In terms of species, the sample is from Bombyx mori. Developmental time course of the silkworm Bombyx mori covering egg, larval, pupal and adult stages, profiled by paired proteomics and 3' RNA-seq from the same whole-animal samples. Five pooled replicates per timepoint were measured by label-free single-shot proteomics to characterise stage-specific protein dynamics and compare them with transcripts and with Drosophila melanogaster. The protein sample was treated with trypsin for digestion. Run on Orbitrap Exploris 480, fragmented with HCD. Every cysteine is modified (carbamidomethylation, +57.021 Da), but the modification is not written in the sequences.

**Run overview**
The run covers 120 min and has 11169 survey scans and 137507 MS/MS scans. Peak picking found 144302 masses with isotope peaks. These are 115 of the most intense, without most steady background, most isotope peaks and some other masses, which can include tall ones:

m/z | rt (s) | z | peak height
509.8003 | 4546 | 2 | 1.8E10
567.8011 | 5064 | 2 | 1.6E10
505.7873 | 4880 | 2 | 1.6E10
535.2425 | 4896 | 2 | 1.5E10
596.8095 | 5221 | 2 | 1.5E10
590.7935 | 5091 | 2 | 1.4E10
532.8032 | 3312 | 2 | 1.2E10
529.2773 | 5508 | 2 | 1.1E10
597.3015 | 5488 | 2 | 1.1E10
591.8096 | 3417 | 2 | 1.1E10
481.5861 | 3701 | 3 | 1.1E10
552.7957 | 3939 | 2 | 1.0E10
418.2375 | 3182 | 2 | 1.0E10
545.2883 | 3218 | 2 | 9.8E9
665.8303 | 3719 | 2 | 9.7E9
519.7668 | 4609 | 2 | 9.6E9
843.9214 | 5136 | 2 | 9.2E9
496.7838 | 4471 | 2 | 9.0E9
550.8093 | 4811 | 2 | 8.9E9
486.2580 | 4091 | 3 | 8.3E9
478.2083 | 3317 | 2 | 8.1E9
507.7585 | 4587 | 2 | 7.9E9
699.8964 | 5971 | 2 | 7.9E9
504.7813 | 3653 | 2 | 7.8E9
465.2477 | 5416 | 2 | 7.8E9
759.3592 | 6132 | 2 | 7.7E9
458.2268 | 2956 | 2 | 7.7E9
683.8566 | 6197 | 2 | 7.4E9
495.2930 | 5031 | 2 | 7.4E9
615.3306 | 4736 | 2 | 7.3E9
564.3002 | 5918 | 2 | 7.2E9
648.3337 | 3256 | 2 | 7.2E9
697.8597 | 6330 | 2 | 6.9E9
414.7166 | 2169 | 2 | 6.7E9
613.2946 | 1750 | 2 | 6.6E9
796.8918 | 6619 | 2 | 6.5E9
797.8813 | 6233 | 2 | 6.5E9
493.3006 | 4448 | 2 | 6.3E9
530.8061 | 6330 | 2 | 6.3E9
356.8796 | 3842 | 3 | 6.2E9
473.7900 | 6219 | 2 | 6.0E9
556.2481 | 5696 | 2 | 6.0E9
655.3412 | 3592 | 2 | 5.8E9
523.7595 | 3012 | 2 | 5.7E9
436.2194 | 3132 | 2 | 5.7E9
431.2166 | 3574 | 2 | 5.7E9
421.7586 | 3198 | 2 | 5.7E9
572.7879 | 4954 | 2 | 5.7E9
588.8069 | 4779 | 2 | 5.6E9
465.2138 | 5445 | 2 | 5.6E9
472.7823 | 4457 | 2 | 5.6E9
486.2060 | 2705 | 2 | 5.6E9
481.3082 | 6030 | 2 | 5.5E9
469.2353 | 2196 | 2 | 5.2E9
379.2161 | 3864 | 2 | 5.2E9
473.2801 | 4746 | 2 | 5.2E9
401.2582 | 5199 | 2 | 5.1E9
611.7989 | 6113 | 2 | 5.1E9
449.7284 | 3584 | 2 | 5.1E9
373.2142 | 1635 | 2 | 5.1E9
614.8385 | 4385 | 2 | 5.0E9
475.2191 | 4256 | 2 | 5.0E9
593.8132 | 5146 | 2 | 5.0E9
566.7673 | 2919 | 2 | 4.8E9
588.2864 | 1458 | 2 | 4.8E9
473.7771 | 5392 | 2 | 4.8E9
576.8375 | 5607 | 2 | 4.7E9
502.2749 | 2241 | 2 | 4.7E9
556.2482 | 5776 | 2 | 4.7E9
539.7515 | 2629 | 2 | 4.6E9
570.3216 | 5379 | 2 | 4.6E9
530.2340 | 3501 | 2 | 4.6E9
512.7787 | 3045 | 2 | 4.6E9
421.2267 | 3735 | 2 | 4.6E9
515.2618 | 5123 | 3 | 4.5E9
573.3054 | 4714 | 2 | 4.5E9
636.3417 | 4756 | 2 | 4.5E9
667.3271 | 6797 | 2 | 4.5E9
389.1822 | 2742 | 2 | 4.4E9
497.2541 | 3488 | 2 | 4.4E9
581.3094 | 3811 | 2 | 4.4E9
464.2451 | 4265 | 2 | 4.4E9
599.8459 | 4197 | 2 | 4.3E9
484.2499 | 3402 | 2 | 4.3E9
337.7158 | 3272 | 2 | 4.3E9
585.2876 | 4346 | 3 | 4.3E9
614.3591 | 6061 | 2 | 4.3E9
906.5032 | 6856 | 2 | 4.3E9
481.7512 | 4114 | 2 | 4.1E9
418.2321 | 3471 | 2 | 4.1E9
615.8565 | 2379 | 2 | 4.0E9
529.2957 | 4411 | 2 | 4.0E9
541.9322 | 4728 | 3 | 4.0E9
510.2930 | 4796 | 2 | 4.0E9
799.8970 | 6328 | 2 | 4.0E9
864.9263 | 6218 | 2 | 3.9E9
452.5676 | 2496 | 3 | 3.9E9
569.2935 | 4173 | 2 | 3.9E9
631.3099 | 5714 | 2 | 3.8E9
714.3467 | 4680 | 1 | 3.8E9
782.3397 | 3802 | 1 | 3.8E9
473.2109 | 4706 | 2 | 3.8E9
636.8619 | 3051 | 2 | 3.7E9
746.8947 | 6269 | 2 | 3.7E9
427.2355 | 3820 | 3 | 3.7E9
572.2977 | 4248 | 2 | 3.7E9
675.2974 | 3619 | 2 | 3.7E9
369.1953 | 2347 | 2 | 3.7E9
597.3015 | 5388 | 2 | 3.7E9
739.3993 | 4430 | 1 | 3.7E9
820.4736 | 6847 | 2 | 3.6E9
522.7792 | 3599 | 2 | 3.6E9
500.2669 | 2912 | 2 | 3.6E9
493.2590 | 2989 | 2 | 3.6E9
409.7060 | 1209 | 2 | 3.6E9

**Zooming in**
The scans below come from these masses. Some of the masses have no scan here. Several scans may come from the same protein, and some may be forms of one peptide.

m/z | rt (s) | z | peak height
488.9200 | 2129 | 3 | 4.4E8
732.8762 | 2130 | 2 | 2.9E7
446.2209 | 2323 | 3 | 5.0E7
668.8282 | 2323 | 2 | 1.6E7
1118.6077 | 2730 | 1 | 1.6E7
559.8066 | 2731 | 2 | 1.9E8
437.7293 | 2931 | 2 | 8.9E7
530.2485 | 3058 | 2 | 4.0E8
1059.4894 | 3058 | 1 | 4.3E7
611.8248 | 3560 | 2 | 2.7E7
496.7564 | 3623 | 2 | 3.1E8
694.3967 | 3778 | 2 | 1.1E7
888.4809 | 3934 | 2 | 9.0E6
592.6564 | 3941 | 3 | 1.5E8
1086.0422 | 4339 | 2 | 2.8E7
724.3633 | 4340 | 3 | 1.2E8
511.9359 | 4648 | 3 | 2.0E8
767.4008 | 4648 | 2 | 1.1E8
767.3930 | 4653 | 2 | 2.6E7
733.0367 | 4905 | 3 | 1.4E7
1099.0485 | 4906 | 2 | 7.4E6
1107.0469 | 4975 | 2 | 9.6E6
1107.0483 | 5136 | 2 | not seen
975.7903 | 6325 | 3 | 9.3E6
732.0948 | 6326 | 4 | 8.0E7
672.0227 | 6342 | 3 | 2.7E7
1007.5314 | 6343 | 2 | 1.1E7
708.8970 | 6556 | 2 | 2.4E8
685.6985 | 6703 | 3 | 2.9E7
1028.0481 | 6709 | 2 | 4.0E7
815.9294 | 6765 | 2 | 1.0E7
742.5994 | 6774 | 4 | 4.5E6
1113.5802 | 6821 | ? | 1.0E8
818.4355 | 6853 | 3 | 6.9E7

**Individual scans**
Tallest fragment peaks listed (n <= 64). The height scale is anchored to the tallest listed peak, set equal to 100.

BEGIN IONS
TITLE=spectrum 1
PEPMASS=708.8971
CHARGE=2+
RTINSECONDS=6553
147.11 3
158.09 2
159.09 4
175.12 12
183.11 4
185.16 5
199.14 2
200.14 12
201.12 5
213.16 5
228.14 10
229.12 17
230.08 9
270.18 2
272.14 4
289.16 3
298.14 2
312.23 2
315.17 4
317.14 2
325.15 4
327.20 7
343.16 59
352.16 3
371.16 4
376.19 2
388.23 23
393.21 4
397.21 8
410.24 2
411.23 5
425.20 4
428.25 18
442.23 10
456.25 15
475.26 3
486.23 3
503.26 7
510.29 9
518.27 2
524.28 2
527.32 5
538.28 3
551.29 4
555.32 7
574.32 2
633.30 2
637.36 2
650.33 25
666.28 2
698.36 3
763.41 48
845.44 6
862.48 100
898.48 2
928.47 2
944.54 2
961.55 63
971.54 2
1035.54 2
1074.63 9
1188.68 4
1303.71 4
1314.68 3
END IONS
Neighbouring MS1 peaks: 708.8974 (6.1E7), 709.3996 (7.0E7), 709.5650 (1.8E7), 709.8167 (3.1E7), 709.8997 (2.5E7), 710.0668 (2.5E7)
Leading candidate: LDNLVVIFDVNR, firm, 99%
Source protein: transketolase (692848, Q2F645)
Interpreted peaks: {"y1": 175.12, "y2": 289.16, "y3": 388.23, "y4": 503.26, "y5": 650.33, "y6": 763.41, "y7": 862.48, "y8": 961.55, "y9": 1074.63, "y10": 1188.68, "y11": 1303.71, "b2": 229.12, "b3": 343.16, "b4": 456.25, "b5": 555.32, "y1-NH3": 158.09, "y2-NH3": 272.14, "y4-NH3": 486.23, "y5-NH3": 633.30, "b3-H2O": 325.15, "b5-NH3": 538.28, "b6-NH3": 637.36, "a2": 201.12, "a3": 315.17, "a4": 428.25, "a5": 527.32, "int LV-CO": 185.16, "int VV": 199.14, "int NL-CO": 200.14, "int LV": 213.16, "int NL": 228.14, "int DN": 230.08, "int LVV": 312.23, "int NLV": 327.20, "int IFD": 376.19, "int DNLV": 442.23}

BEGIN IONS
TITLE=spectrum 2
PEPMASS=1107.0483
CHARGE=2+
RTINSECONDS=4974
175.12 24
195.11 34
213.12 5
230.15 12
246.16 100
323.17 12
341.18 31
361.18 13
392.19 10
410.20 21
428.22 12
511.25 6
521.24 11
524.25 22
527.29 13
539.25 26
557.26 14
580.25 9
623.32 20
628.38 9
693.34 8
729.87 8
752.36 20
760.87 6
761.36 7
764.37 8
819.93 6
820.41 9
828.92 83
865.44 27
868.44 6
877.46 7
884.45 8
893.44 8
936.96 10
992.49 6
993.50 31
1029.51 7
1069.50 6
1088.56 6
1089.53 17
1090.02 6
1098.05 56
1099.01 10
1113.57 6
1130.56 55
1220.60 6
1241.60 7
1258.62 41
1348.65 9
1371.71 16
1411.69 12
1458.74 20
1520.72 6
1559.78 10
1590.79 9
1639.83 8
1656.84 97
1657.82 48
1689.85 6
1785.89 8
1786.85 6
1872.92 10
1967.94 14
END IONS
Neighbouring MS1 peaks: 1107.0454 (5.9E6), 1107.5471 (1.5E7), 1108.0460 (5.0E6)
Leading candidate: (ac)-LGQSEPTSLQHQLEVYDAR, fair, 70%
Source protein: transketolase (692848, Q2F645), if the peptide is right
Interpreted peaks: {"y1": 175.12, "y2": 246.16, "y3": 361.18, "y4": 524.25, "y5": 623.32, "y6": 752.36, "y7": 865.44, "y8": 993.50, "y9": 1130.56, "y10": 1258.62, "y11": 1371.71, "y12": 1458.74, "y12++": 729.87, "y13": 1559.78, "y14": 1656.84, "y14++": 828.92, "y15": 1785.89, "y15++": 893.44, "y16": 1872.92, "y16++": 936.96, "b2": 213.12, "b3": 341.18, "b4": 428.22, "b5": 557.26, "b11": 1220.60, "b12": 1348.65, "b14": 1590.79, "b15": 1689.85, "b17": 1967.94, "y10-NH3": 1241.60, "y14-NH3++": 820.41, "b2-H2O": 195.11, "b3-H2O": 323.17, "b4-H2O": 410.20, "b5-H2O": 539.25, "parent-H2O++": 1098.05, "int PTSLQ": 527.29}

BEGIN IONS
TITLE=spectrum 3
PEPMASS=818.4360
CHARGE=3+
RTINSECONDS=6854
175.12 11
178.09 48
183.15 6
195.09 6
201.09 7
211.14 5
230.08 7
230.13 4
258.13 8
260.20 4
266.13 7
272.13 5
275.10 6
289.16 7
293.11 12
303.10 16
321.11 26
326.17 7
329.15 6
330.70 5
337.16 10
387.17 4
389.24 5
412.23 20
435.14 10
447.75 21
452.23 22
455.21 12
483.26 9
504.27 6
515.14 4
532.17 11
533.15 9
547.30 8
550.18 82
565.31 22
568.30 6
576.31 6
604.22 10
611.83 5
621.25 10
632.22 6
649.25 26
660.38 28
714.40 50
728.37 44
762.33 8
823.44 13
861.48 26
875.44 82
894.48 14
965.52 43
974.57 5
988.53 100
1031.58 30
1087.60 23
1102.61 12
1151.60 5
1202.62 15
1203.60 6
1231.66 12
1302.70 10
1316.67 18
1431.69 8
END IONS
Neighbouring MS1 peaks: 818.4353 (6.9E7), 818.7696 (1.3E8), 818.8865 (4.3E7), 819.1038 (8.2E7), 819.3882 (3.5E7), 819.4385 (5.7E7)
Leading candidate: GHAAPILYAAWAEAGLFPLDELK, firm, 99%
Source protein: transketolase (692848, Q2F645)
Interpreted peaks: {"y2": 260.20, "y3": 389.24, "y4": 504.27, "y6": 714.40, "y7": 861.48, "y8": 974.57, "y9": 1031.58, "y10": 1102.61, "y11": 1231.66, "y12": 1302.70, "b2": 195.09, "b3": 266.13, "b4": 337.16, "b6": 547.30, "b7": 660.38, "b7++": 330.70, "b8": 823.44, "b8++": 412.23, "b9": 894.48, "b9++": 447.75, "b10": 965.52, "b10++": 483.26, "b11": 1151.60, "b11++": 576.31, "b12++": 611.83, "int PLD": 326.17, "int AEAG": 329.15, "int WAE": 387.17, "int PLDE": 455.21, "int PLDEL": 568.30}

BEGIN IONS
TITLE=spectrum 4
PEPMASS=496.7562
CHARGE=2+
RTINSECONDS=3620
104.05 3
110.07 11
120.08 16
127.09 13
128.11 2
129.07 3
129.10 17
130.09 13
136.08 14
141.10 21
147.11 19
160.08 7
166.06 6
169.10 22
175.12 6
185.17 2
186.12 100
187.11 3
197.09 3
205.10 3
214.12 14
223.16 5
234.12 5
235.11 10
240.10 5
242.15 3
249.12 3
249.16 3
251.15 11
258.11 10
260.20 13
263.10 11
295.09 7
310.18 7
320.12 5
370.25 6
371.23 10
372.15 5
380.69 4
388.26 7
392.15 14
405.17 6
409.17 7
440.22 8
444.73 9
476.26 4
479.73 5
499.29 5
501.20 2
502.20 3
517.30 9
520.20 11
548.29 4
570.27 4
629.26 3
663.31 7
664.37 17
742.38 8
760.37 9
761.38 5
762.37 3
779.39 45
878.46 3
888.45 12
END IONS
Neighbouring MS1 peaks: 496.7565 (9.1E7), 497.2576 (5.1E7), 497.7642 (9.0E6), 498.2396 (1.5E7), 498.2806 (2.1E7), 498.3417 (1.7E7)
Leading candidate: NVDFEQLK, firm, 99%
Source protein: transketolase (692848, Q2F645)
Interpreted peaks: {"y1": 147.11, "y2": 260.20, "y3": 388.26, "y4": 517.30, "y5": 664.37, "y6": 779.39, "y7": 878.46, "b2": 214.12, "y1-H2O": 129.10, "y1-NH3": 130.09, "y3-H2O": 370.25, "y3-NH3": 371.23, "y4-H2O": 499.29, "y6-H2O": 761.38, "y6-NH3": 762.37, "b2-NH3": 197.09, "a2": 186.12, "int DF-CO": 235.11, "int EQ-H2O": 240.10, "int QL": 242.15, "int EQ": 258.11, "int DF": 263.10, "int DFE": 392.15, "int DFEQ": 520.20, "immonium F": 120.08}

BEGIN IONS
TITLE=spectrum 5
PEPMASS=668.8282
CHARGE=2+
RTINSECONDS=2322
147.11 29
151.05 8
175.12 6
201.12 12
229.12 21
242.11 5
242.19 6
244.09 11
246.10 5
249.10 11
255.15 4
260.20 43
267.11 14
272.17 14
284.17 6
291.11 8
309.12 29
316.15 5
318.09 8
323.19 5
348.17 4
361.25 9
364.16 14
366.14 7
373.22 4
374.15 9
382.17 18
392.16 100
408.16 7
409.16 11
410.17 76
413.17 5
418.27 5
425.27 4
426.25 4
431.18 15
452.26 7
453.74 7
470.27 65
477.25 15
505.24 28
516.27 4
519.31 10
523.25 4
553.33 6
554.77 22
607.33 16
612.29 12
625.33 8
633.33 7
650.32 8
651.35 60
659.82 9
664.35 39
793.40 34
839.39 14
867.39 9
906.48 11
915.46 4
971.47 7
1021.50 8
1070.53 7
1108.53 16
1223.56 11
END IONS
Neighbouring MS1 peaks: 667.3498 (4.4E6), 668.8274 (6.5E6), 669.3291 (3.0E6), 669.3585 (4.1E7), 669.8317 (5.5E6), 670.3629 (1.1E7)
Leading candidate: LDSDLEGHPTPR, firm, 99%
Source protein: transketolase (692848, Q2F645)
Interpreted peaks: {"y1": 175.12, "y2": 272.17, "y3": 373.22, "y4": 470.27, "y5": 607.33, "y6": 664.35, "y7": 793.40, "y8": 906.48, "y8++": 453.74, "y9": 1021.50, "y10": 1108.53, "y10++": 554.77, "y11": 1223.56, "y11++": 612.29, "b2": 229.12, "b3": 316.15, "b4": 431.18, "b8": 867.39, "y2-NH3": 255.15, "y4-H2O": 452.26, "b4-H2O": 413.17, "a2": 201.12, "a8": 839.39, "parent-H2O++": 659.82, "int DSD": 318.09}

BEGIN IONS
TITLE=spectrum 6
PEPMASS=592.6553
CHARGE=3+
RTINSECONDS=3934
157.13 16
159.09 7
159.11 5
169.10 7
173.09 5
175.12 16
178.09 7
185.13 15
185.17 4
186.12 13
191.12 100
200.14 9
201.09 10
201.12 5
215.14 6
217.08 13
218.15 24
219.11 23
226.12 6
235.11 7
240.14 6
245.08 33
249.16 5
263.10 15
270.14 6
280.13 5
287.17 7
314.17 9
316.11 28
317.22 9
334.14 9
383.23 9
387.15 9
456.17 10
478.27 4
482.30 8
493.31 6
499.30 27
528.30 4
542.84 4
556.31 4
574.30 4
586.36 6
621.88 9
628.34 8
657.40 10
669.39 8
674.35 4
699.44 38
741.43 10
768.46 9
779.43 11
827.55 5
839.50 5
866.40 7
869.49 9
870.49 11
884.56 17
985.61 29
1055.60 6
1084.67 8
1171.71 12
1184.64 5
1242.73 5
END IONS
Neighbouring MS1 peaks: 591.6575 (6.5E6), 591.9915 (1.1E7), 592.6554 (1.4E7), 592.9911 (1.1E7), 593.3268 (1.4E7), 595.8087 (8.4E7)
Leading candidate: AFDEAASVTGKPTALVAK, firm, 99%
Source protein: transketolase (692848, Q2F645)
Interpreted peaks: {"y2": 218.15, "y3": 317.22, "y3++": 159.11, "y7": 699.44, "y8": 827.55, "y9": 884.56, "y10": 985.61, "y10++": 493.31, "y11": 1084.67, "y11++": 542.84, "y12": 1171.71, "y12++": 586.36, "y13": 1242.73, "y13++": 621.88, "y14++": 657.40, "y16++": 779.43, "b2": 219.11, "b3": 334.14, "y2-H2O": 200.14, "y2-NH3": 201.12, "a2": 191.12, "int AL-CO": 157.13, "int TA": 173.09, "int AL": 185.13, "int GK": 186.12, "int EA": 201.09, "int DE-CO": 217.08, "int FD-CO": 235.11, "int DE": 245.08, "int FD": 263.10, "int PTA": 270.14, "int TGK": 287.17, "int DEA": 316.11, "int PTAL": 383.23, "int DEAA": 387.15, "int PTALV": 482.30}

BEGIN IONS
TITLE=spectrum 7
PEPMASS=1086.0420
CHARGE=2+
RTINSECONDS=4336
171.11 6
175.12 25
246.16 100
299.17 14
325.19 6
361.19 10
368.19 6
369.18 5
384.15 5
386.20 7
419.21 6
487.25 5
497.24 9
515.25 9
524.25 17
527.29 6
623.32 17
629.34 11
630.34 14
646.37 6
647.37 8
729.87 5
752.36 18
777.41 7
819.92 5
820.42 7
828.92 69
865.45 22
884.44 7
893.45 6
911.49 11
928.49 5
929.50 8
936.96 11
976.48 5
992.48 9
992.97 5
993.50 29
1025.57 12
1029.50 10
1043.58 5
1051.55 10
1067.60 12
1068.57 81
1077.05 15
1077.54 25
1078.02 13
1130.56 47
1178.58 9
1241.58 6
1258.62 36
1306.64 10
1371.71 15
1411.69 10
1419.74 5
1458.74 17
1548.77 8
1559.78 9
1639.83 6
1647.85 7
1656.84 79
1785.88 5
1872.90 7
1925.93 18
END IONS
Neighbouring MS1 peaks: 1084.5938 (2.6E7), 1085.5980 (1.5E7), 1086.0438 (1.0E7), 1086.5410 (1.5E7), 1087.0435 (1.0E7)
Leading candidate: LGQSEPTSLQHQLEVYDAR, firm, 99%
Source protein: transketolase (692848, Q2F645)
Interpreted peaks: {"y1": 175.12, "y2": 246.16, "y3": 361.19, "y4": 524.25, "y5": 623.32, "y6": 752.36, "y7": 865.45, "y8": 993.50, "y9": 1130.56, "y10": 1258.62, "y11": 1371.71, "y12": 1458.74, "y12++": 729.87, "y13": 1559.78, "y14": 1656.84, "y14++": 828.92, "y15": 1785.88, "y15++": 893.45, "y16": 1872.90, "y16++": 936.96, "y18++": 1029.50, "b2": 171.11, "b3": 299.17, "b4": 386.20, "b5": 515.25, "b11": 1178.58, "b12": 1306.64, "b13": 1419.74, "b14": 1548.77, "b15": 1647.85, "b17": 1925.93, "y8-NH3": 976.48, "y10-NH3": 1241.58, "y14-NH3": 1639.83, "y14-H2O++": 819.92, "y14-NH3++": 820.42, "y15-H2O++": 884.44, "y17-NH3++": 992.48, "b4-H2O": 368.19, "b4-NH3": 369.18, "b5-H2O": 497.24, "a5": 487.25, "parent-NH3++": 1077.54, "int PTSLQ": 527.29}

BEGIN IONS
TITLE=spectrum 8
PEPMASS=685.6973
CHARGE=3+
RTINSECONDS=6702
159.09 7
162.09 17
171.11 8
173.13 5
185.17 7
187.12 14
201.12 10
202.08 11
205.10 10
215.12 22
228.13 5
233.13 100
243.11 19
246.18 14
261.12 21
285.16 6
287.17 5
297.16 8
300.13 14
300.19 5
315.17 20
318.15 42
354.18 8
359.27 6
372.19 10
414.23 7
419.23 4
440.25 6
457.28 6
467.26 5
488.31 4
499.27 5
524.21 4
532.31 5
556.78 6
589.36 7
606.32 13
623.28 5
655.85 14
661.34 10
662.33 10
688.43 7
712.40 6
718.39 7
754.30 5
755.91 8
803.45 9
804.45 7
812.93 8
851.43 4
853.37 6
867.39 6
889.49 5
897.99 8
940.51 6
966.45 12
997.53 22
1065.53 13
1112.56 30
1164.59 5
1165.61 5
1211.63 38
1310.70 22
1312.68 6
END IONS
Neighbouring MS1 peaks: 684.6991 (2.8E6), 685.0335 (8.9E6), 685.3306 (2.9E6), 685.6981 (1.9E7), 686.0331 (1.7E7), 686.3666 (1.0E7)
Leading candidate: (ac)-AFGLNSLVVDGHDVTELVK, fair, 80%
Source protein: transketolase (692848, Q2F645), if the peptide is right
Interpreted peaks: {"y2": 246.18, "y3": 359.27, "y4": 488.31, "y5": 589.36, "y6": 688.43, "y7": 803.45, "y8": 940.51, "y9": 997.53, "y9++": 499.27, "y10": 1112.56, "y10++": 556.78, "y11": 1211.63, "y11++": 606.32, "y12": 1310.70, "y12++": 655.85, "y13++": 712.40, "y14++": 755.91, "y15++": 812.93, "y17++": 897.99, "b2": 261.12, "b3": 318.15, "b2-H2O": 243.11, "b3-H2O": 300.13, "a2": 233.13, "int GL": 171.11, "int SL-CO": 173.13, "int SL": 201.12, "int NS": 202.08, "int FG": 205.10, "int LN": 228.13, "int GLN": 285.16, "int LNS-H2O": 297.16, "int SLV": 300.19, "int LNS": 315.17, "int GLNS": 372.19, "int NSLV": 414.23}

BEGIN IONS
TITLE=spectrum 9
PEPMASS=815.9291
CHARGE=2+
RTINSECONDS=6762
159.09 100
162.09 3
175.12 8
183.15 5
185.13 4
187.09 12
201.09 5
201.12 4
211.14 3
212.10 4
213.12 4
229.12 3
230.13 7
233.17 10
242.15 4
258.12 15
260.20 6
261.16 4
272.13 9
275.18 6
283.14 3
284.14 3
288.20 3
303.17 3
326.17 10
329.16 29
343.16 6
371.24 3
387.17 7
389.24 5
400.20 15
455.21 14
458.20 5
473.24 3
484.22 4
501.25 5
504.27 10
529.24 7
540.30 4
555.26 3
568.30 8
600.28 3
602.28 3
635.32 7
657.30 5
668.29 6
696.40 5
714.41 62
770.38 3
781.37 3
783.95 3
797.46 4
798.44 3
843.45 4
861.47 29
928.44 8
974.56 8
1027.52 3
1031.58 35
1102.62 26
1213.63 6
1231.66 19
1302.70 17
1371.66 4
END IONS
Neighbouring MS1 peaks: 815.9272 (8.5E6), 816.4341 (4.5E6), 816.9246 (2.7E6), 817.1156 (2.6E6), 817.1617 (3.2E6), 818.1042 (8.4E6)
Against scan 3, this peptide measures about 822.44 Da lighter. Shared peaks include scan 3's y4, y6, y7, y8, y9, y10, y11 and y12. Moved by the same mass: scan 3's b11 to 329.16 (b3 here).
Leading candidate: AAWAEAGLFPLDELK, firm, 99%
Source protein: transketolase (692848, Q2F645)
Interpreted peaks: {"y2": 260.20, "y3": 389.24, "y4": 504.27, "y6": 714.41, "y7": 861.47, "y8": 974.56, "y9": 1031.58, "y10": 1102.62, "y11": 1231.66, "y12": 1302.70, "b3": 329.16, "b4": 400.20, "b5": 529.24, "b6": 600.28, "b7": 657.30, "b8": 770.38, "b13": 1371.66, "y6-H2O": 696.40, "a5": 501.25, "int PL-CO": 183.15, "int AE": 201.09, "int LD-CO": 201.12, "int PL": 211.14, "int LD": 229.12, "int AW-CO": 230.13, "int LF-CO": 233.17, "int AGL": 242.15, "int AW": 258.12, "int LF": 261.16, "int AEA": 272.13, "int PLD": 326.17, "int WAE": 387.17, "int PLDE": 455.21, "int AWAE": 458.20, "int FPLD": 473.24, "int PLDEL": 568.30, "immonium W": 159.09}

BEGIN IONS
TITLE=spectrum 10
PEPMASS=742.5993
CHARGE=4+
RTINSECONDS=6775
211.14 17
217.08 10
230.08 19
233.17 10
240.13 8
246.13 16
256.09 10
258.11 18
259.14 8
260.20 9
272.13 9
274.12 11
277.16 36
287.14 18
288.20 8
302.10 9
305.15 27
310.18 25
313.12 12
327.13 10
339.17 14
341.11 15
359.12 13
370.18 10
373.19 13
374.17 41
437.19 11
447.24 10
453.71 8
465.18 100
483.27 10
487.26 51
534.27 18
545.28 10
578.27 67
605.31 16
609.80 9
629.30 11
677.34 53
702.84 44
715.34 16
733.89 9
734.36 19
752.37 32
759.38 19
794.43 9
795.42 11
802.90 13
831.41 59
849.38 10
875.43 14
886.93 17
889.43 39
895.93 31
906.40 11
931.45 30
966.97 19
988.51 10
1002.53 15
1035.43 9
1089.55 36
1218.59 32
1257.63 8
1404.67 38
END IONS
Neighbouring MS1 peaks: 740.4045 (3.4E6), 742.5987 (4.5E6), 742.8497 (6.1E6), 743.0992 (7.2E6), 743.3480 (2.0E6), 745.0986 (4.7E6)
Leading candidate: (ac)-VYCLVGDGEAAEGSIWESLHFASHYK, good, 90%
Source protein: transketolase (692848, Q2F645)
Interpreted peaks: {"y2": 310.18, "y3": 447.24, "y4": 534.27, "y5": 605.31, "y6": 752.37, "y7": 889.43, "y8": 1002.53, "y9": 1089.55, "y9++": 545.28, "y10": 1218.59, "y10++": 609.80, "y11": 1404.67, "y11++": 702.84, "y12++": 759.38, "y13++": 802.90, "y14++": 831.41, "y15++": 895.93, "y16++": 931.45, "y17++": 966.97, "b2": 305.15, "b3": 465.18, "b4": 578.27, "b5": 677.34, "b6": 734.36, "b7": 849.38, "b8": 906.40, "y15-H2O++": 886.93, "b2-H2O": 287.14, "a2": 277.16, "a3": 437.19, "int ES": 217.08, "int GDG": 230.08, "int CL-CO": 246.13, "int GEA": 258.11, "int VGD": 272.13, "int CL": 274.12, "int DGE": 302.10, "int GDGE": 359.12, "int CLV": 373.19}

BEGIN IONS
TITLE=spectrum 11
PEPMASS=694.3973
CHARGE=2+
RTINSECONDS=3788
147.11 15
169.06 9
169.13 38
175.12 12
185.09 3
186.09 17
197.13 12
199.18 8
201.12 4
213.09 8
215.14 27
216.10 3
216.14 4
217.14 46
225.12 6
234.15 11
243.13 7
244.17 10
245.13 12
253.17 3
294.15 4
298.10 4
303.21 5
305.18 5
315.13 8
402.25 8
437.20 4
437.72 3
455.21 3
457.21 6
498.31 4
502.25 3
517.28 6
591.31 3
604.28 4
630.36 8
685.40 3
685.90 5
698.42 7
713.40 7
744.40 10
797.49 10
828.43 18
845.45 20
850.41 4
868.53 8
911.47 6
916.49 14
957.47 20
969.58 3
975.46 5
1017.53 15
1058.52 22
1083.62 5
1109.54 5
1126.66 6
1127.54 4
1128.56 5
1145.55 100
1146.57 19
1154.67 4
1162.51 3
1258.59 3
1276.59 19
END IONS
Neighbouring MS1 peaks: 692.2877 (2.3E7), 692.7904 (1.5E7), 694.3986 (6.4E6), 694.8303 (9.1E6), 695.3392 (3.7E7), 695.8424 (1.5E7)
Leading candidate: LRIDSIVATNASK, good, 90%
Source protein: transketolase (692848, Q2F645)
Interpreted peaks: {"y1": 147.11, "y2": 234.15, "y3": 305.18, "y6": 591.31, "b4": 498.31, "b6": 698.42, "b7": 797.49, "b8": 868.53, "b9": 969.58, "b10": 1083.62, "b11": 1154.67, "y2-H2O": 216.14, "b2-NH3": 253.17, "a11": 1126.66, "parent-H2O++": 685.40, "parent-H2O++ M+1": 685.90}

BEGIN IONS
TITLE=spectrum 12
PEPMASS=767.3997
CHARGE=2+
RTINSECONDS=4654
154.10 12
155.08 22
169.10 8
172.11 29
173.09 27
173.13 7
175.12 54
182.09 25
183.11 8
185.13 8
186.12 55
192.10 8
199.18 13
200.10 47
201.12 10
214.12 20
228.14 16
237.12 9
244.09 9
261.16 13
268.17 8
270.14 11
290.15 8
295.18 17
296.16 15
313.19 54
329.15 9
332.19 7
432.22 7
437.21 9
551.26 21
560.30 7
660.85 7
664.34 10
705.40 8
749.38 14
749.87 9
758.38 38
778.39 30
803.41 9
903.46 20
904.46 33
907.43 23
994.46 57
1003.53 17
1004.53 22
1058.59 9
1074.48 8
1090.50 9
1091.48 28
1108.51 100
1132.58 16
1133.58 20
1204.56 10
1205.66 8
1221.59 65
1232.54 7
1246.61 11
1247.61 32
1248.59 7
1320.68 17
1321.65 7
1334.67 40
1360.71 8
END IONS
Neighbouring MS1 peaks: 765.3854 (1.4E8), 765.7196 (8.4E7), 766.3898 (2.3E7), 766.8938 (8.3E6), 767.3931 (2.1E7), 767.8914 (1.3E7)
Relative to scan 4, the neutral mass is about 541.29 Da heavier. The peaks in common include that scan's b2. Shifted by that mass: scan 4's y4 to 1058.59 (y9 here), y5 to 1205.66 (y10 here), y6 to 1320.68 (y11 here).
Leading candidate: NVDFEQLKDIANK, good, 90%
Source protein: transketolase (692848, Q2F645)
Interpreted peaks: {"y2": 261.16, "y3": 332.19, "y5": 560.30, "y9": 1058.59, "y10": 1205.66, "y11": 1320.68, "y11++": 660.85, "b2": 214.12, "b3": 329.15, "a2": 186.12}

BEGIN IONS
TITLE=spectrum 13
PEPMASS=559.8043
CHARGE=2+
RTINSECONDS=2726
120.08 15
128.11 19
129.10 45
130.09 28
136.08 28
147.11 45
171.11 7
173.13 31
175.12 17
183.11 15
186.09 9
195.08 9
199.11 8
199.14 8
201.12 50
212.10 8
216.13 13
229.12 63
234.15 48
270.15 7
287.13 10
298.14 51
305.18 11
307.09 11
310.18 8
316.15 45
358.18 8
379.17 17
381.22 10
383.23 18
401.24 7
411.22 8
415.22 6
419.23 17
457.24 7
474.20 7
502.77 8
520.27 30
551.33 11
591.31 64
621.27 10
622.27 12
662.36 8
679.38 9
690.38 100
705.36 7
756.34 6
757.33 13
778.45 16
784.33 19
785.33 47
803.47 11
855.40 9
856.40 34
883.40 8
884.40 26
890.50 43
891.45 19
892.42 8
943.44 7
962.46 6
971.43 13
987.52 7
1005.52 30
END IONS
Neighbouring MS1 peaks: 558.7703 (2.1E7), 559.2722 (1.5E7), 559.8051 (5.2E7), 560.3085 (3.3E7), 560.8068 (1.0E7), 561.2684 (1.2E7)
Relative to scan 11, this peptide measures about 269.19 Da lighter. Shared peaks include scan 11's y1, y2, y3 and y6. Shifted by that mass: scan 11's b4 to 229.12 (b2 here).
Leading candidate: IDSIVATNASK, good, 90%
Source protein: transketolase (692848, Q2F645)
Interpreted peaks: {"y1": 147.11, "y2": 234.15, "y3": 305.18, "y4": 419.23, "y5": 520.27, "y6": 591.31, "y7": 690.38, "y9": 890.50, "y10": 1005.52, "b2": 229.12, "b3": 316.15, "y1-H2O": 129.10, "y1-NH3": 130.09, "y2-H2O": 216.13, "y10-H2O": 987.52, "b3-H2O": 298.14, "b4-H2O": 411.22, "a2": 201.12, "int VA": 171.11, "int NA": 186.09, "int ATN": 287.13, "int ATNA": 358.18, "int DSIV": 415.22}

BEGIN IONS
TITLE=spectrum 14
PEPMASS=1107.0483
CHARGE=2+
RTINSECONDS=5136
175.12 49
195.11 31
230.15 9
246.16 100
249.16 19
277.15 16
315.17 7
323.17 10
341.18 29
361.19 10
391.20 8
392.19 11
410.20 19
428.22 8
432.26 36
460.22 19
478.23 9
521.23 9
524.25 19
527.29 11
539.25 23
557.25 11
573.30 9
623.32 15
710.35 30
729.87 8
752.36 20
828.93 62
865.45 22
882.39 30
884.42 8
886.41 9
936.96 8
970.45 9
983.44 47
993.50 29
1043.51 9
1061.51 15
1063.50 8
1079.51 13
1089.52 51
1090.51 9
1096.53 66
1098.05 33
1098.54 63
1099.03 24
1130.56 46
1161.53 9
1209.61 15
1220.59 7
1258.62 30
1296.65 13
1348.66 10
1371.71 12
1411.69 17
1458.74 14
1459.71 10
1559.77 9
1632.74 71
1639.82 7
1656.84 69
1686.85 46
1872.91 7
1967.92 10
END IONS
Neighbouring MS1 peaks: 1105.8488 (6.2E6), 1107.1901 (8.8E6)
Compared with scan 7, the neutral mass is about 42.01 Da heavier. Recurring here: that scan's y11, y12, y12++, y13, y14, y14++, y16 and y16++. Shifted by that mass: scan 7's b3 to 341.18, b4 to 428.22, b5 to 557.25, b11 to 1220.59, b12 to 1348.66.
Leading candidate: (ac)-LGQSEPTSLQHQLEVYDAR, fair, 75%
Source protein: transketolase (692848, Q2F645), if the peptide is right
Interpreted peaks: {"y1": 175.12, "y2": 246.16, "y3": 361.19, "y4": 524.25, "y5": 623.32, "y6": 752.36, "y7": 865.45, "y8": 993.50, "y9": 1130.56, "y10": 1258.62, "y11": 1371.71, "y12": 1458.74, "y12++": 729.87, "y13": 1559.77, "y14": 1656.84, "y14++": 828.93, "y16": 1872.91, "y16++": 936.96, "b3": 341.18, "b4": 428.22, "b5": 557.25, "b11": 1220.59, "b12": 1348.66, "b17": 1967.92, "y14-NH3": 1639.82, "b2-H2O": 195.11, "b3-H2O": 323.17, "b4-H2O": 410.20, "b5-H2O": 539.25, "parent-H2O++": 1098.05, "parent-NH3++": 1098.54, "int PTSLQ": 527.29}

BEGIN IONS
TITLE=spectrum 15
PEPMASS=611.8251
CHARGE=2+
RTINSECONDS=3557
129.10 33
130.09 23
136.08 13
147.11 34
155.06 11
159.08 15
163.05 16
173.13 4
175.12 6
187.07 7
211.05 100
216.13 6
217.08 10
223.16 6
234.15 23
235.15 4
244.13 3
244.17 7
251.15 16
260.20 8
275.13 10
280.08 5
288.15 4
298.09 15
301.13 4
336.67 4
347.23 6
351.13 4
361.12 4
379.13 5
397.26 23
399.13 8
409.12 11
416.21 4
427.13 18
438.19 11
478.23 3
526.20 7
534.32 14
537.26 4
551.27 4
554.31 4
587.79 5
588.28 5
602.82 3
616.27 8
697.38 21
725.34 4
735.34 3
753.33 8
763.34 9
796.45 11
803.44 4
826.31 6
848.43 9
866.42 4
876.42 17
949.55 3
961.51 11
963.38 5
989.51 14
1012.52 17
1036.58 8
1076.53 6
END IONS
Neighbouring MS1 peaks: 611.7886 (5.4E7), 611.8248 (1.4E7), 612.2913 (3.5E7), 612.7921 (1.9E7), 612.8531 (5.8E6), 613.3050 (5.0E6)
Leading candidate: DASADRFILSK, firm, 98%
Source protein: transketolase (692848, Q2F645)
Interpreted peaks: {"y1": 147.11, "y2": 234.15, "y3": 347.23, "y8": 949.55, "y9": 1036.58, "y10++": 554.31, "b2": 187.07, "b6": 616.27, "b7": 763.34, "b8": 876.42, "b9": 989.51, "b10": 1076.53, "y1-H2O": 129.10, "y1-NH3": 130.09, "y2-H2O": 216.13, "a2": 159.08, "a8": 848.43, "a9": 961.51, "parent-H2O++": 602.82}

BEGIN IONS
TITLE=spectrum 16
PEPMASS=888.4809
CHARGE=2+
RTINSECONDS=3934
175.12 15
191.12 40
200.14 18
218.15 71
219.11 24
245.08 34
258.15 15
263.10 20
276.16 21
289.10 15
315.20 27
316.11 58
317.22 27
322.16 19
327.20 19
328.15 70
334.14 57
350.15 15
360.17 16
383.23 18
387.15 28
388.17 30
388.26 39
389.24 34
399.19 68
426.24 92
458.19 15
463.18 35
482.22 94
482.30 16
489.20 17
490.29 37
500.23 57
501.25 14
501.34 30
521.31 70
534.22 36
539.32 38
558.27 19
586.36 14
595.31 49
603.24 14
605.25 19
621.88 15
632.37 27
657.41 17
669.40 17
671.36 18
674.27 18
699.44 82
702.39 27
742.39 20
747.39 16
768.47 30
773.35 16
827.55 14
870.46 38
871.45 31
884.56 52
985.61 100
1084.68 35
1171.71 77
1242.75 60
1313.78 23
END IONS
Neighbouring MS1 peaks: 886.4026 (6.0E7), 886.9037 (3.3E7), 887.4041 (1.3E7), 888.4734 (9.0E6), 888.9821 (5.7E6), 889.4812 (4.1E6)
Same neutral mass as scan 6, in a different charge state and at about the same time. The peaks in common include that scan's y7, y9, y10, y11, y12, y12++, y13 and y13++.
Leading candidate: AFDEAASVTGKPTALVAK, firm, 98%
Source protein: transketolase (692848, Q2F645)
Interpreted peaks: {"y2": 218.15, "y3": 317.22, "y5": 501.34, "y7": 699.44, "y9": 884.56, "y10": 985.61, "y11": 1084.68, "y12": 1171.71, "y12++": 586.36, "y13": 1242.75, "y13++": 621.88, "y14": 1313.78, "b2": 219.11, "b3": 334.14, "b4": 463.18, "b5": 534.22, "b6": 605.25, "y2-H2O": 200.14, "b8-H2O": 773.35, "a2": 191.12, "int ASV": 258.15, "int DEA": 316.11, "int KPT": 327.20, "int PTAL": 383.23, "int DEAA": 387.15, "int PTALV": 482.30}

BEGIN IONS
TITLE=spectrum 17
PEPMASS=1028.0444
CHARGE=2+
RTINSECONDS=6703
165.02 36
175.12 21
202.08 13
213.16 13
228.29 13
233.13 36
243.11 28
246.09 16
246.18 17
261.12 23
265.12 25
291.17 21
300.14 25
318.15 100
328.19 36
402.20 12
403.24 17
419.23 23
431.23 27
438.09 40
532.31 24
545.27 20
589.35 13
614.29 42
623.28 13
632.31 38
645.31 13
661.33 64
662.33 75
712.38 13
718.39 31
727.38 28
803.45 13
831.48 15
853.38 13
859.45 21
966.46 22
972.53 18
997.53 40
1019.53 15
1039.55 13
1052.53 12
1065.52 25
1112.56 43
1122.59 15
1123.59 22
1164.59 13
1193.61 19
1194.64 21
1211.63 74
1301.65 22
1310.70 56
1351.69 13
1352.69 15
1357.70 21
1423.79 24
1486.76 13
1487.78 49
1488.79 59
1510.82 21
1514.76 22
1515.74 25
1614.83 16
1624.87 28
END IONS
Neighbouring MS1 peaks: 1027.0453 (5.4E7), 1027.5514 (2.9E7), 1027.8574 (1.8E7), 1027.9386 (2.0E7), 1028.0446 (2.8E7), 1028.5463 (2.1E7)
Leading candidate: (ac)-AFGLNSLVVDGHDVTELVK, good, 85%
Source protein: transketolase (692848, Q2F645)
Interpreted peaks: {"y2": 246.18, "y5": 589.35, "y7": 803.45, "y9": 997.53, "y10": 1112.56, "y11": 1211.63, "y12": 1310.70, "y13": 1423.79, "y14": 1510.82, "y15": 1624.87, "b2": 261.12, "b3": 318.15, "b4": 431.23, "b5": 545.27, "b6": 632.31, "y11-H2O": 1193.61, "b2-H2O": 243.11, "b3-H2O": 300.14, "b6-H2O": 614.29, "b7-H2O": 727.38, "a2": 233.13, "a4": 403.24, "parent-NH3++": 1019.53, "int NS": 202.08, "int LV": 213.16}

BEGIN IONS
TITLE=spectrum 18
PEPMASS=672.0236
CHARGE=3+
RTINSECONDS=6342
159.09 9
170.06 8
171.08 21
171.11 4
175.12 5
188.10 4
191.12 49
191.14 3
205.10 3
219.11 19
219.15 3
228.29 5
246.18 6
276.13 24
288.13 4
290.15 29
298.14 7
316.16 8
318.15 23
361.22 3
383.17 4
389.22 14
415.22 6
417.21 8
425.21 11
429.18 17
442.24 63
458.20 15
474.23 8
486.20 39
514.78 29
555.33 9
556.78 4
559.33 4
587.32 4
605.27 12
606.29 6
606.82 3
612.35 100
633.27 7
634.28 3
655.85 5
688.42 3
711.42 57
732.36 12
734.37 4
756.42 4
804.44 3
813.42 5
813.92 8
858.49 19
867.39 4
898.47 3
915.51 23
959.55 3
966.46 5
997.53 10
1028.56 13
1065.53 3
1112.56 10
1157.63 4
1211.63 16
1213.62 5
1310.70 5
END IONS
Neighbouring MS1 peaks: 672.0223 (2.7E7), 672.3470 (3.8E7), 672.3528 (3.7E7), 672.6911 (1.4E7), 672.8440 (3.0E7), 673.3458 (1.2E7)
Relative to scan 17, the neutral mass is about 41.03 Da lighter. Shared peaks include that scan's y2, y9, y10 and y12.
Leading candidate: AFGLN(deam)SLVVDGHDVTELVK, good, 95%
Source protein: transketolase (692848, Q2F645)
Interpreted peaks: {"y2": 246.18, "y6": 688.42, "y9": 997.53, "y10": 1112.56, "y10++": 556.78, "y12": 1310.70, "y12++": 655.85, "y15++": 813.42, "y17++": 898.47, "b2": 219.11, "b3": 276.13, "b4": 389.22, "a2": 191.12, "a4": 361.22, "int N(deam)SLV": 415.22, "y15++ M+1": 813.92}

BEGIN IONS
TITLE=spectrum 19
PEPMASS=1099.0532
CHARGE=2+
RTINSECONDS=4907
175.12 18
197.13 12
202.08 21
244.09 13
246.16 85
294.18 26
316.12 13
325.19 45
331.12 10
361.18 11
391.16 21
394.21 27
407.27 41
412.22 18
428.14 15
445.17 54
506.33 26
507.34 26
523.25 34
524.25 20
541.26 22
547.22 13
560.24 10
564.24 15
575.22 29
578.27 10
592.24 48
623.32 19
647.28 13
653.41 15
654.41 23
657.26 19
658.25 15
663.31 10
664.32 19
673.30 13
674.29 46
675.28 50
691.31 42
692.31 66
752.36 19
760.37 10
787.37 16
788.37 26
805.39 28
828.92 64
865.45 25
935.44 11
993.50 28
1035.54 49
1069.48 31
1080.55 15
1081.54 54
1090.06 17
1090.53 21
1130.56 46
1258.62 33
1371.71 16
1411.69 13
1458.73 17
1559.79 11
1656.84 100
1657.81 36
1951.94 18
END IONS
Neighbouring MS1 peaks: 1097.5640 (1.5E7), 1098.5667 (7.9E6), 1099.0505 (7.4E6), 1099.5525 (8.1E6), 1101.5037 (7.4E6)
Compared with scan 7, the neutral mass is about 26.02 Da heavier. Recurring here: that scan's y8, y9, y10, y11, y12, y13, y14 and y14++. Moved by the same mass: that scan's b2 to 197.13, b3 to 325.19, b4 to 412.22, b5 to 541.26, b17 to 1951.94.
Leading candidate: (+26)-LGQSEPTSLQHQLEVYDAR, good, 85%
Source protein: transketolase (692848, Q2F645)
Interpreted peaks: {"y1": 175.12, "y2": 246.16, "y3": 361.18, "y4": 524.25, "y5": 623.32, "y6": 752.36, "y7": 865.45, "y8": 993.50, "y9": 1130.56, "y10": 1258.62, "y11": 1371.71, "y12": 1458.73, "y13": 1559.79, "y14": 1656.84, "y14++": 828.92, "b2": 197.13, "b3": 325.19, "b4": 412.22, "b5": 541.26, "b17": 1951.94, "b4-H2O": 394.21, "b5-H2O": 523.25, "parent-NH3++": 1090.53}

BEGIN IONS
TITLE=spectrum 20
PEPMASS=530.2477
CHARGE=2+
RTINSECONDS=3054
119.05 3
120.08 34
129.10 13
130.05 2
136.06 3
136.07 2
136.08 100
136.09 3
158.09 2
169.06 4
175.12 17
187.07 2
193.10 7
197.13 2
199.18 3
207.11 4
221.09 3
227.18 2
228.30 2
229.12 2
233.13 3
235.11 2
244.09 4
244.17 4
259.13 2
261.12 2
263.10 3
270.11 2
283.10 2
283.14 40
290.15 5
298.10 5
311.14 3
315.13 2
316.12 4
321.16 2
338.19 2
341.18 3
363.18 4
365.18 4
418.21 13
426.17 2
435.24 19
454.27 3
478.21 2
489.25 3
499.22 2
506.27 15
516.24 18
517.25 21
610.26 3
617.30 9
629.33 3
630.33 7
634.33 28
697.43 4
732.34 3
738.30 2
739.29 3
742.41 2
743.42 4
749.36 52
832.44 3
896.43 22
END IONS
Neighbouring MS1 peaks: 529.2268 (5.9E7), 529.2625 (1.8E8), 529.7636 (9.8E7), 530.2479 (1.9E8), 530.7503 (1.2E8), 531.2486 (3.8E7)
Leading candidate: YFDQAPYR, firm, 99%
Source protein: transketolase (692848, Q2F645)
Interpreted peaks: {"y1": 175.12, "y3": 435.24, "y4": 506.27, "y5": 634.33, "y6": 749.36, "y7": 896.43, "b2": 311.14, "b3": 426.17, "y1-NH3": 158.09, "y2-NH3": 321.16, "y3-NH3": 418.21, "y4-NH3": 489.25, "y5-NH3": 617.30, "a2": 283.14, "int PY-CO": 233.13, "int FD-CO": 235.11, "int DQ": 244.09, "int PY": 261.12, "int FD": 263.10, "int DQA": 315.13, "immonium F": 120.08, "immonium Y": 136.08}
Looks chimeric with: EGELLPEDR (2+, m/z 529.26): b2 187.07, y2 290.15, b3 316.12, y4 516.24, y5 629.33, y6 742.41

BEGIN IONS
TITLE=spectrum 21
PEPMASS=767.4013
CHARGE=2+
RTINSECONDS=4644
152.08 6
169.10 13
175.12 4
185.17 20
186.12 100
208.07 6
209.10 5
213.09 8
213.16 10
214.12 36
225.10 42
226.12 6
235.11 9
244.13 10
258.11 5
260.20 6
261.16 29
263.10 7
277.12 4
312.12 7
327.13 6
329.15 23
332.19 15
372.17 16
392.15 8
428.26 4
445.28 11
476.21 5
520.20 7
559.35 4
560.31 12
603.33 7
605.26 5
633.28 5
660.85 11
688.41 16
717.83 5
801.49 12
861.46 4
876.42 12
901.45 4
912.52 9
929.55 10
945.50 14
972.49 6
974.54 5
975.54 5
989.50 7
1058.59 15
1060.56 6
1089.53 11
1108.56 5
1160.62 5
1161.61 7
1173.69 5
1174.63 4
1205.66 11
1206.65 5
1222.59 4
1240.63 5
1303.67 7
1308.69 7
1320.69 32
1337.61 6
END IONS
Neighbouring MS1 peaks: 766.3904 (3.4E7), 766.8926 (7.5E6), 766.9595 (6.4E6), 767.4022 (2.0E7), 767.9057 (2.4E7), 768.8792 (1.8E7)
Same precursor as scan 12 and at about the same time. Recurring here: that scan's b3, y2, y3, y5, y9, y10, y11 and y11++.
Leading candidate: NVDFEQLKDIANK, firm, 99%
Source protein: transketolase (692848, Q2F645)
Interpreted peaks: {"y2": 261.16, "y3": 332.19, "y4": 445.28, "y5": 560.31, "y6": 688.41, "y7": 801.49, "y8": 929.55, "y9": 1058.59, "y10": 1205.66, "y10++": 603.33, "y11": 1320.69, "y11++": 660.85, "b2": 214.12, "b3": 329.15, "b4": 476.21, "b5": 605.26, "b9": 1089.53, "y2-NH3": 244.13, "y4-NH3": 428.26, "y8-NH3": 912.52, "y11-NH3": 1303.67, "b3-NH3": 312.12, "a2": 186.12, "int DF-CO": 235.11, "int EQ": 258.11, "int DF": 263.10, "int FE": 277.12, "int DFE": 392.15}

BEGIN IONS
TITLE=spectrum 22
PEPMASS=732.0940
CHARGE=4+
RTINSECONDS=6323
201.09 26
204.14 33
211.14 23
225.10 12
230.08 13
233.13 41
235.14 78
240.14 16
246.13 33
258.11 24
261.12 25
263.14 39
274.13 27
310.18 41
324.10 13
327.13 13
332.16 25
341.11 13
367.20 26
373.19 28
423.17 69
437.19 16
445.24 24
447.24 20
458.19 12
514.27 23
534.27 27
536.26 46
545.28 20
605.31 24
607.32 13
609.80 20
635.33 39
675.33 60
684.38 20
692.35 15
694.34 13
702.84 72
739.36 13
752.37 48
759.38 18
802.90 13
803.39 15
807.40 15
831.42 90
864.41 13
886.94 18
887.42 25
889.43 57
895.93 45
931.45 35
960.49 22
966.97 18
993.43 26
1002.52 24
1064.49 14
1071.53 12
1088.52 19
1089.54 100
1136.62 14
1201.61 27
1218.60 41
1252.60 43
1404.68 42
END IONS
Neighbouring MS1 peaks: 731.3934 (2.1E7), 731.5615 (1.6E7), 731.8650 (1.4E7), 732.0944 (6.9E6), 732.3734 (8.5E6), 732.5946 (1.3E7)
Against scan 10, the neutral mass is about 42.02 Da lighter. Shared peaks include that scan's y11, y11++, y12++, y13++, y14++, y15++, y16++ and y17++. Shifted by that mass: that scan's b3 to 423.17, b4 to 536.26, b5 to 635.33, b6 to 692.35.
Leading candidate: VYCLVGDGEAAEGSIWESLHFASHYK, firm, 99%
Source protein: transketolase (692848, Q2F645)
Interpreted peaks: {"y2": 310.18, "y3": 447.24, "y4": 534.27, "y5": 605.31, "y6": 752.37, "y7": 889.43, "y8": 1002.52, "y9": 1089.54, "y9++": 545.28, "y10": 1218.60, "y10++": 609.80, "y11": 1404.68, "y11++": 702.84, "y12++": 759.38, "y13++": 802.90, "y14++": 831.42, "y15++": 895.93, "y16++": 931.45, "y17++": 966.97, "b2": 263.14, "b3": 423.17, "b4": 536.26, "b5": 635.33, "b6": 692.35, "b8": 864.41, "b9": 993.43, "b10": 1064.49, "y9-H2O": 1071.53, "y11-NH3++": 694.34, "y15-NH3++": 887.42, "a2": 235.14, "int EA": 201.09, "int SH": 225.10, "int GDG": 230.08, "int GEA": 258.11, "int YC": 324.10, "int CLV": 373.19, "int YCL": 437.19}
Looks chimeric with: LPYEEFGLFYGK (2+, m/z 731.87): y2 204.14, b2 211.14, y3 367.20, y4 514.27, y6 684.38, y8 960.49, y10 1252.60

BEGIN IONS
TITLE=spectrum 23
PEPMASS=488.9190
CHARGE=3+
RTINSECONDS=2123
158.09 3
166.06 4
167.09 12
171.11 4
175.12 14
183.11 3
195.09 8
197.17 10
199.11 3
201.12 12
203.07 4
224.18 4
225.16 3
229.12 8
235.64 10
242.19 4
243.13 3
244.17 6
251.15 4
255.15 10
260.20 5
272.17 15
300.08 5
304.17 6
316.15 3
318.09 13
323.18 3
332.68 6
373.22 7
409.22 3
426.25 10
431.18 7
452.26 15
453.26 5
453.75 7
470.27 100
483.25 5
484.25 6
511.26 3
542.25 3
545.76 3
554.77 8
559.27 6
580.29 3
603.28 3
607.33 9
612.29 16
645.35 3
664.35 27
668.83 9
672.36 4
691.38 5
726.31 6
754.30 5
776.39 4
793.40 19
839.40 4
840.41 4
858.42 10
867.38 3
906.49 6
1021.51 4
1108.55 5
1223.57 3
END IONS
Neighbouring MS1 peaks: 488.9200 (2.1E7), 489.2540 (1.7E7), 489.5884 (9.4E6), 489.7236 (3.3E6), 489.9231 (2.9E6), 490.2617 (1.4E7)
Against scan 5, the neutral mass is about 128.09 Da heavier. The peaks in common include scan 5's y7, y8, y8++, y9, y10, y10++, y11 and y11++. Moved by the same mass: that scan's b4 to 559.27 (b5 here).
Leading candidate: KLDSDLEGHPTPR, firm, 99%
Source protein: transketolase (692848, Q2F645)
Interpreted peaks: {"y1": 175.12, "y2": 272.17, "y3": 373.22, "y4": 470.27, "y4++": 235.64, "y5": 607.33, "y5++": 304.17, "y6": 664.35, "y6++": 332.68, "y7": 793.40, "y8": 906.49, "y8++": 453.75, "y9": 1021.51, "y9++": 511.26, "y10": 1108.55, "y10++": 554.77, "y11": 1223.57, "y11++": 612.29, "y12++": 668.83, "b2": 242.19, "b5": 559.27, "b6": 672.36, "b8": 858.42, "y1-NH3": 158.09, "y2-NH3": 255.15, "y4-H2O": 452.26, "y11-H2O++": 603.28, "b2-H2O": 224.18, "b2-NH3": 225.16, "b5-NH3": 542.25, "b8-H2O": 840.41, "parent-NH3+++": 483.25, "int GH-CO": 167.09, "int PT-CO": 171.11, "int GH": 195.09, "int PT": 199.11, "int LD-CO": 201.12, "int DS": 203.07, "int LD": 229.12, "int LE": 243.13, "int DSD-H2O": 300.08, "int LDS": 316.15, "int DSD": 318.09, "int LDSD": 431.18}

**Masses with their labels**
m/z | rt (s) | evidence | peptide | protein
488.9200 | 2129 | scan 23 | KLDSDLEGHPTPR | transketolase (Q2F645)
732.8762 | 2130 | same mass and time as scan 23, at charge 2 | KLDSDLEGHPTPR | transketolase (Q2F645)
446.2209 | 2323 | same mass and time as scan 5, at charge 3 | LDSDLEGHPTPR | transketolase (Q2F645)
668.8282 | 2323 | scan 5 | LDSDLEGHPTPR | transketolase (Q2F645)
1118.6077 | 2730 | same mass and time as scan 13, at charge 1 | IDSIVATNASK | transketolase (Q2F645)
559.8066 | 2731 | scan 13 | IDSIVATNASK | transketolase (Q2F645)
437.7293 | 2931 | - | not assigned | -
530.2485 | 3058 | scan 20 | YFDQAPYR | transketolase (Q2F645)
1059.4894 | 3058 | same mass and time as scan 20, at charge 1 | YFDQAPYR | transketolase (Q2F645)
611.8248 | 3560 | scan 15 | DASADRFILSK | transketolase (Q2F645)
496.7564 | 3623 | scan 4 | NVDFEQLK | transketolase (Q2F645)
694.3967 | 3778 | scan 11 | LRIDSIVATNASK | transketolase (Q2F645)
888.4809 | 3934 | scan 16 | AFDEAASVTGKPTALVAK | transketolase (Q2F645)
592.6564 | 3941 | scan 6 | AFDEAASVTGKPTALVAK | transketolase (Q2F645)
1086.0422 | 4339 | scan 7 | LGQSEPTSLQHQLEVYDAR | transketolase (Q2F645)
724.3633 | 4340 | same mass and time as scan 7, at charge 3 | LGQSEPTSLQHQLEVYDAR | transketolase (Q2F645)
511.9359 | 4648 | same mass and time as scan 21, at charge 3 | NVDFEQLKDIANK | transketolase (Q2F645)
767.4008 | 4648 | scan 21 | NVDFEQLKDIANK | transketolase (Q2F645)
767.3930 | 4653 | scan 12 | NVDFEQLKDIANK | transketolase (Q2F645)
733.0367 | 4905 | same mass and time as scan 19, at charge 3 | (+26)-LGQSEPTSLQHQLEVYDAR | transketolase (Q2F645)
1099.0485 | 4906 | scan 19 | (+26)-LGQSEPTSLQHQLEVYDAR | transketolase (Q2F645)
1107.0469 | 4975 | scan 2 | (ac)-LGQSEPTSLQHQLEVYDAR (uncertain) | transketolase (Q2F645), if the peptide is right
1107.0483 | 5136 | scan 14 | (ac)-LGQSEPTSLQHQLEVYDAR (uncertain) | transketolase (Q2F645), if the peptide is right
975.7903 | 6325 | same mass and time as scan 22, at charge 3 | VYCLVGDGEAAEGSIWESLHFASHYK | transketolase (Q2F645)
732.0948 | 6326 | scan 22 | VYCLVGDGEAAEGSIWESLHFASHYK | transketolase (Q2F645)
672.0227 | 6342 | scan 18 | AFGLN(deam)SLVVDGHDVTELVK | transketolase (Q2F645)
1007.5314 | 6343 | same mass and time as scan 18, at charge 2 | AFGLN(deam)SLVVDGHDVTELVK | transketolase (Q2F645)
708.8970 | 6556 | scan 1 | LDNLVVIFDVNR | transketolase (Q2F645)
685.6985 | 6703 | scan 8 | (ac)-AFGLNSLVVDGHDVTELVK (uncertain) | transketolase (Q2F645), if the peptide is right
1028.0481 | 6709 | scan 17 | (ac)-AFGLNSLVVDGHDVTELVK | transketolase (Q2F645)
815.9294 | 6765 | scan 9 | AAWAEAGLFPLDELK | transketolase (Q2F645)
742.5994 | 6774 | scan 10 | (ac)-VYCLVGDGEAAEGSIWESLHFASHYK | transketolase (Q2F645)
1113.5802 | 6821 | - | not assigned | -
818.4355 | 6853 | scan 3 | GHAAPILYAAWAEAGLFPLDELK | transketolase (Q2F645)

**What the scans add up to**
- Scans 1, 3, 4, 5, 6, 7, 9, 10, 11, 12, 13, 15, 16, 17, 18, 19, 20, 21, 22 and 23: 15 peptides of transketolase (692848, Q2F645). These scans cover residues 6-31, 62-95, 99-111, 138-202 and 205-241 of its 622 residues. Scans 2, 8 and 14 may belong here too.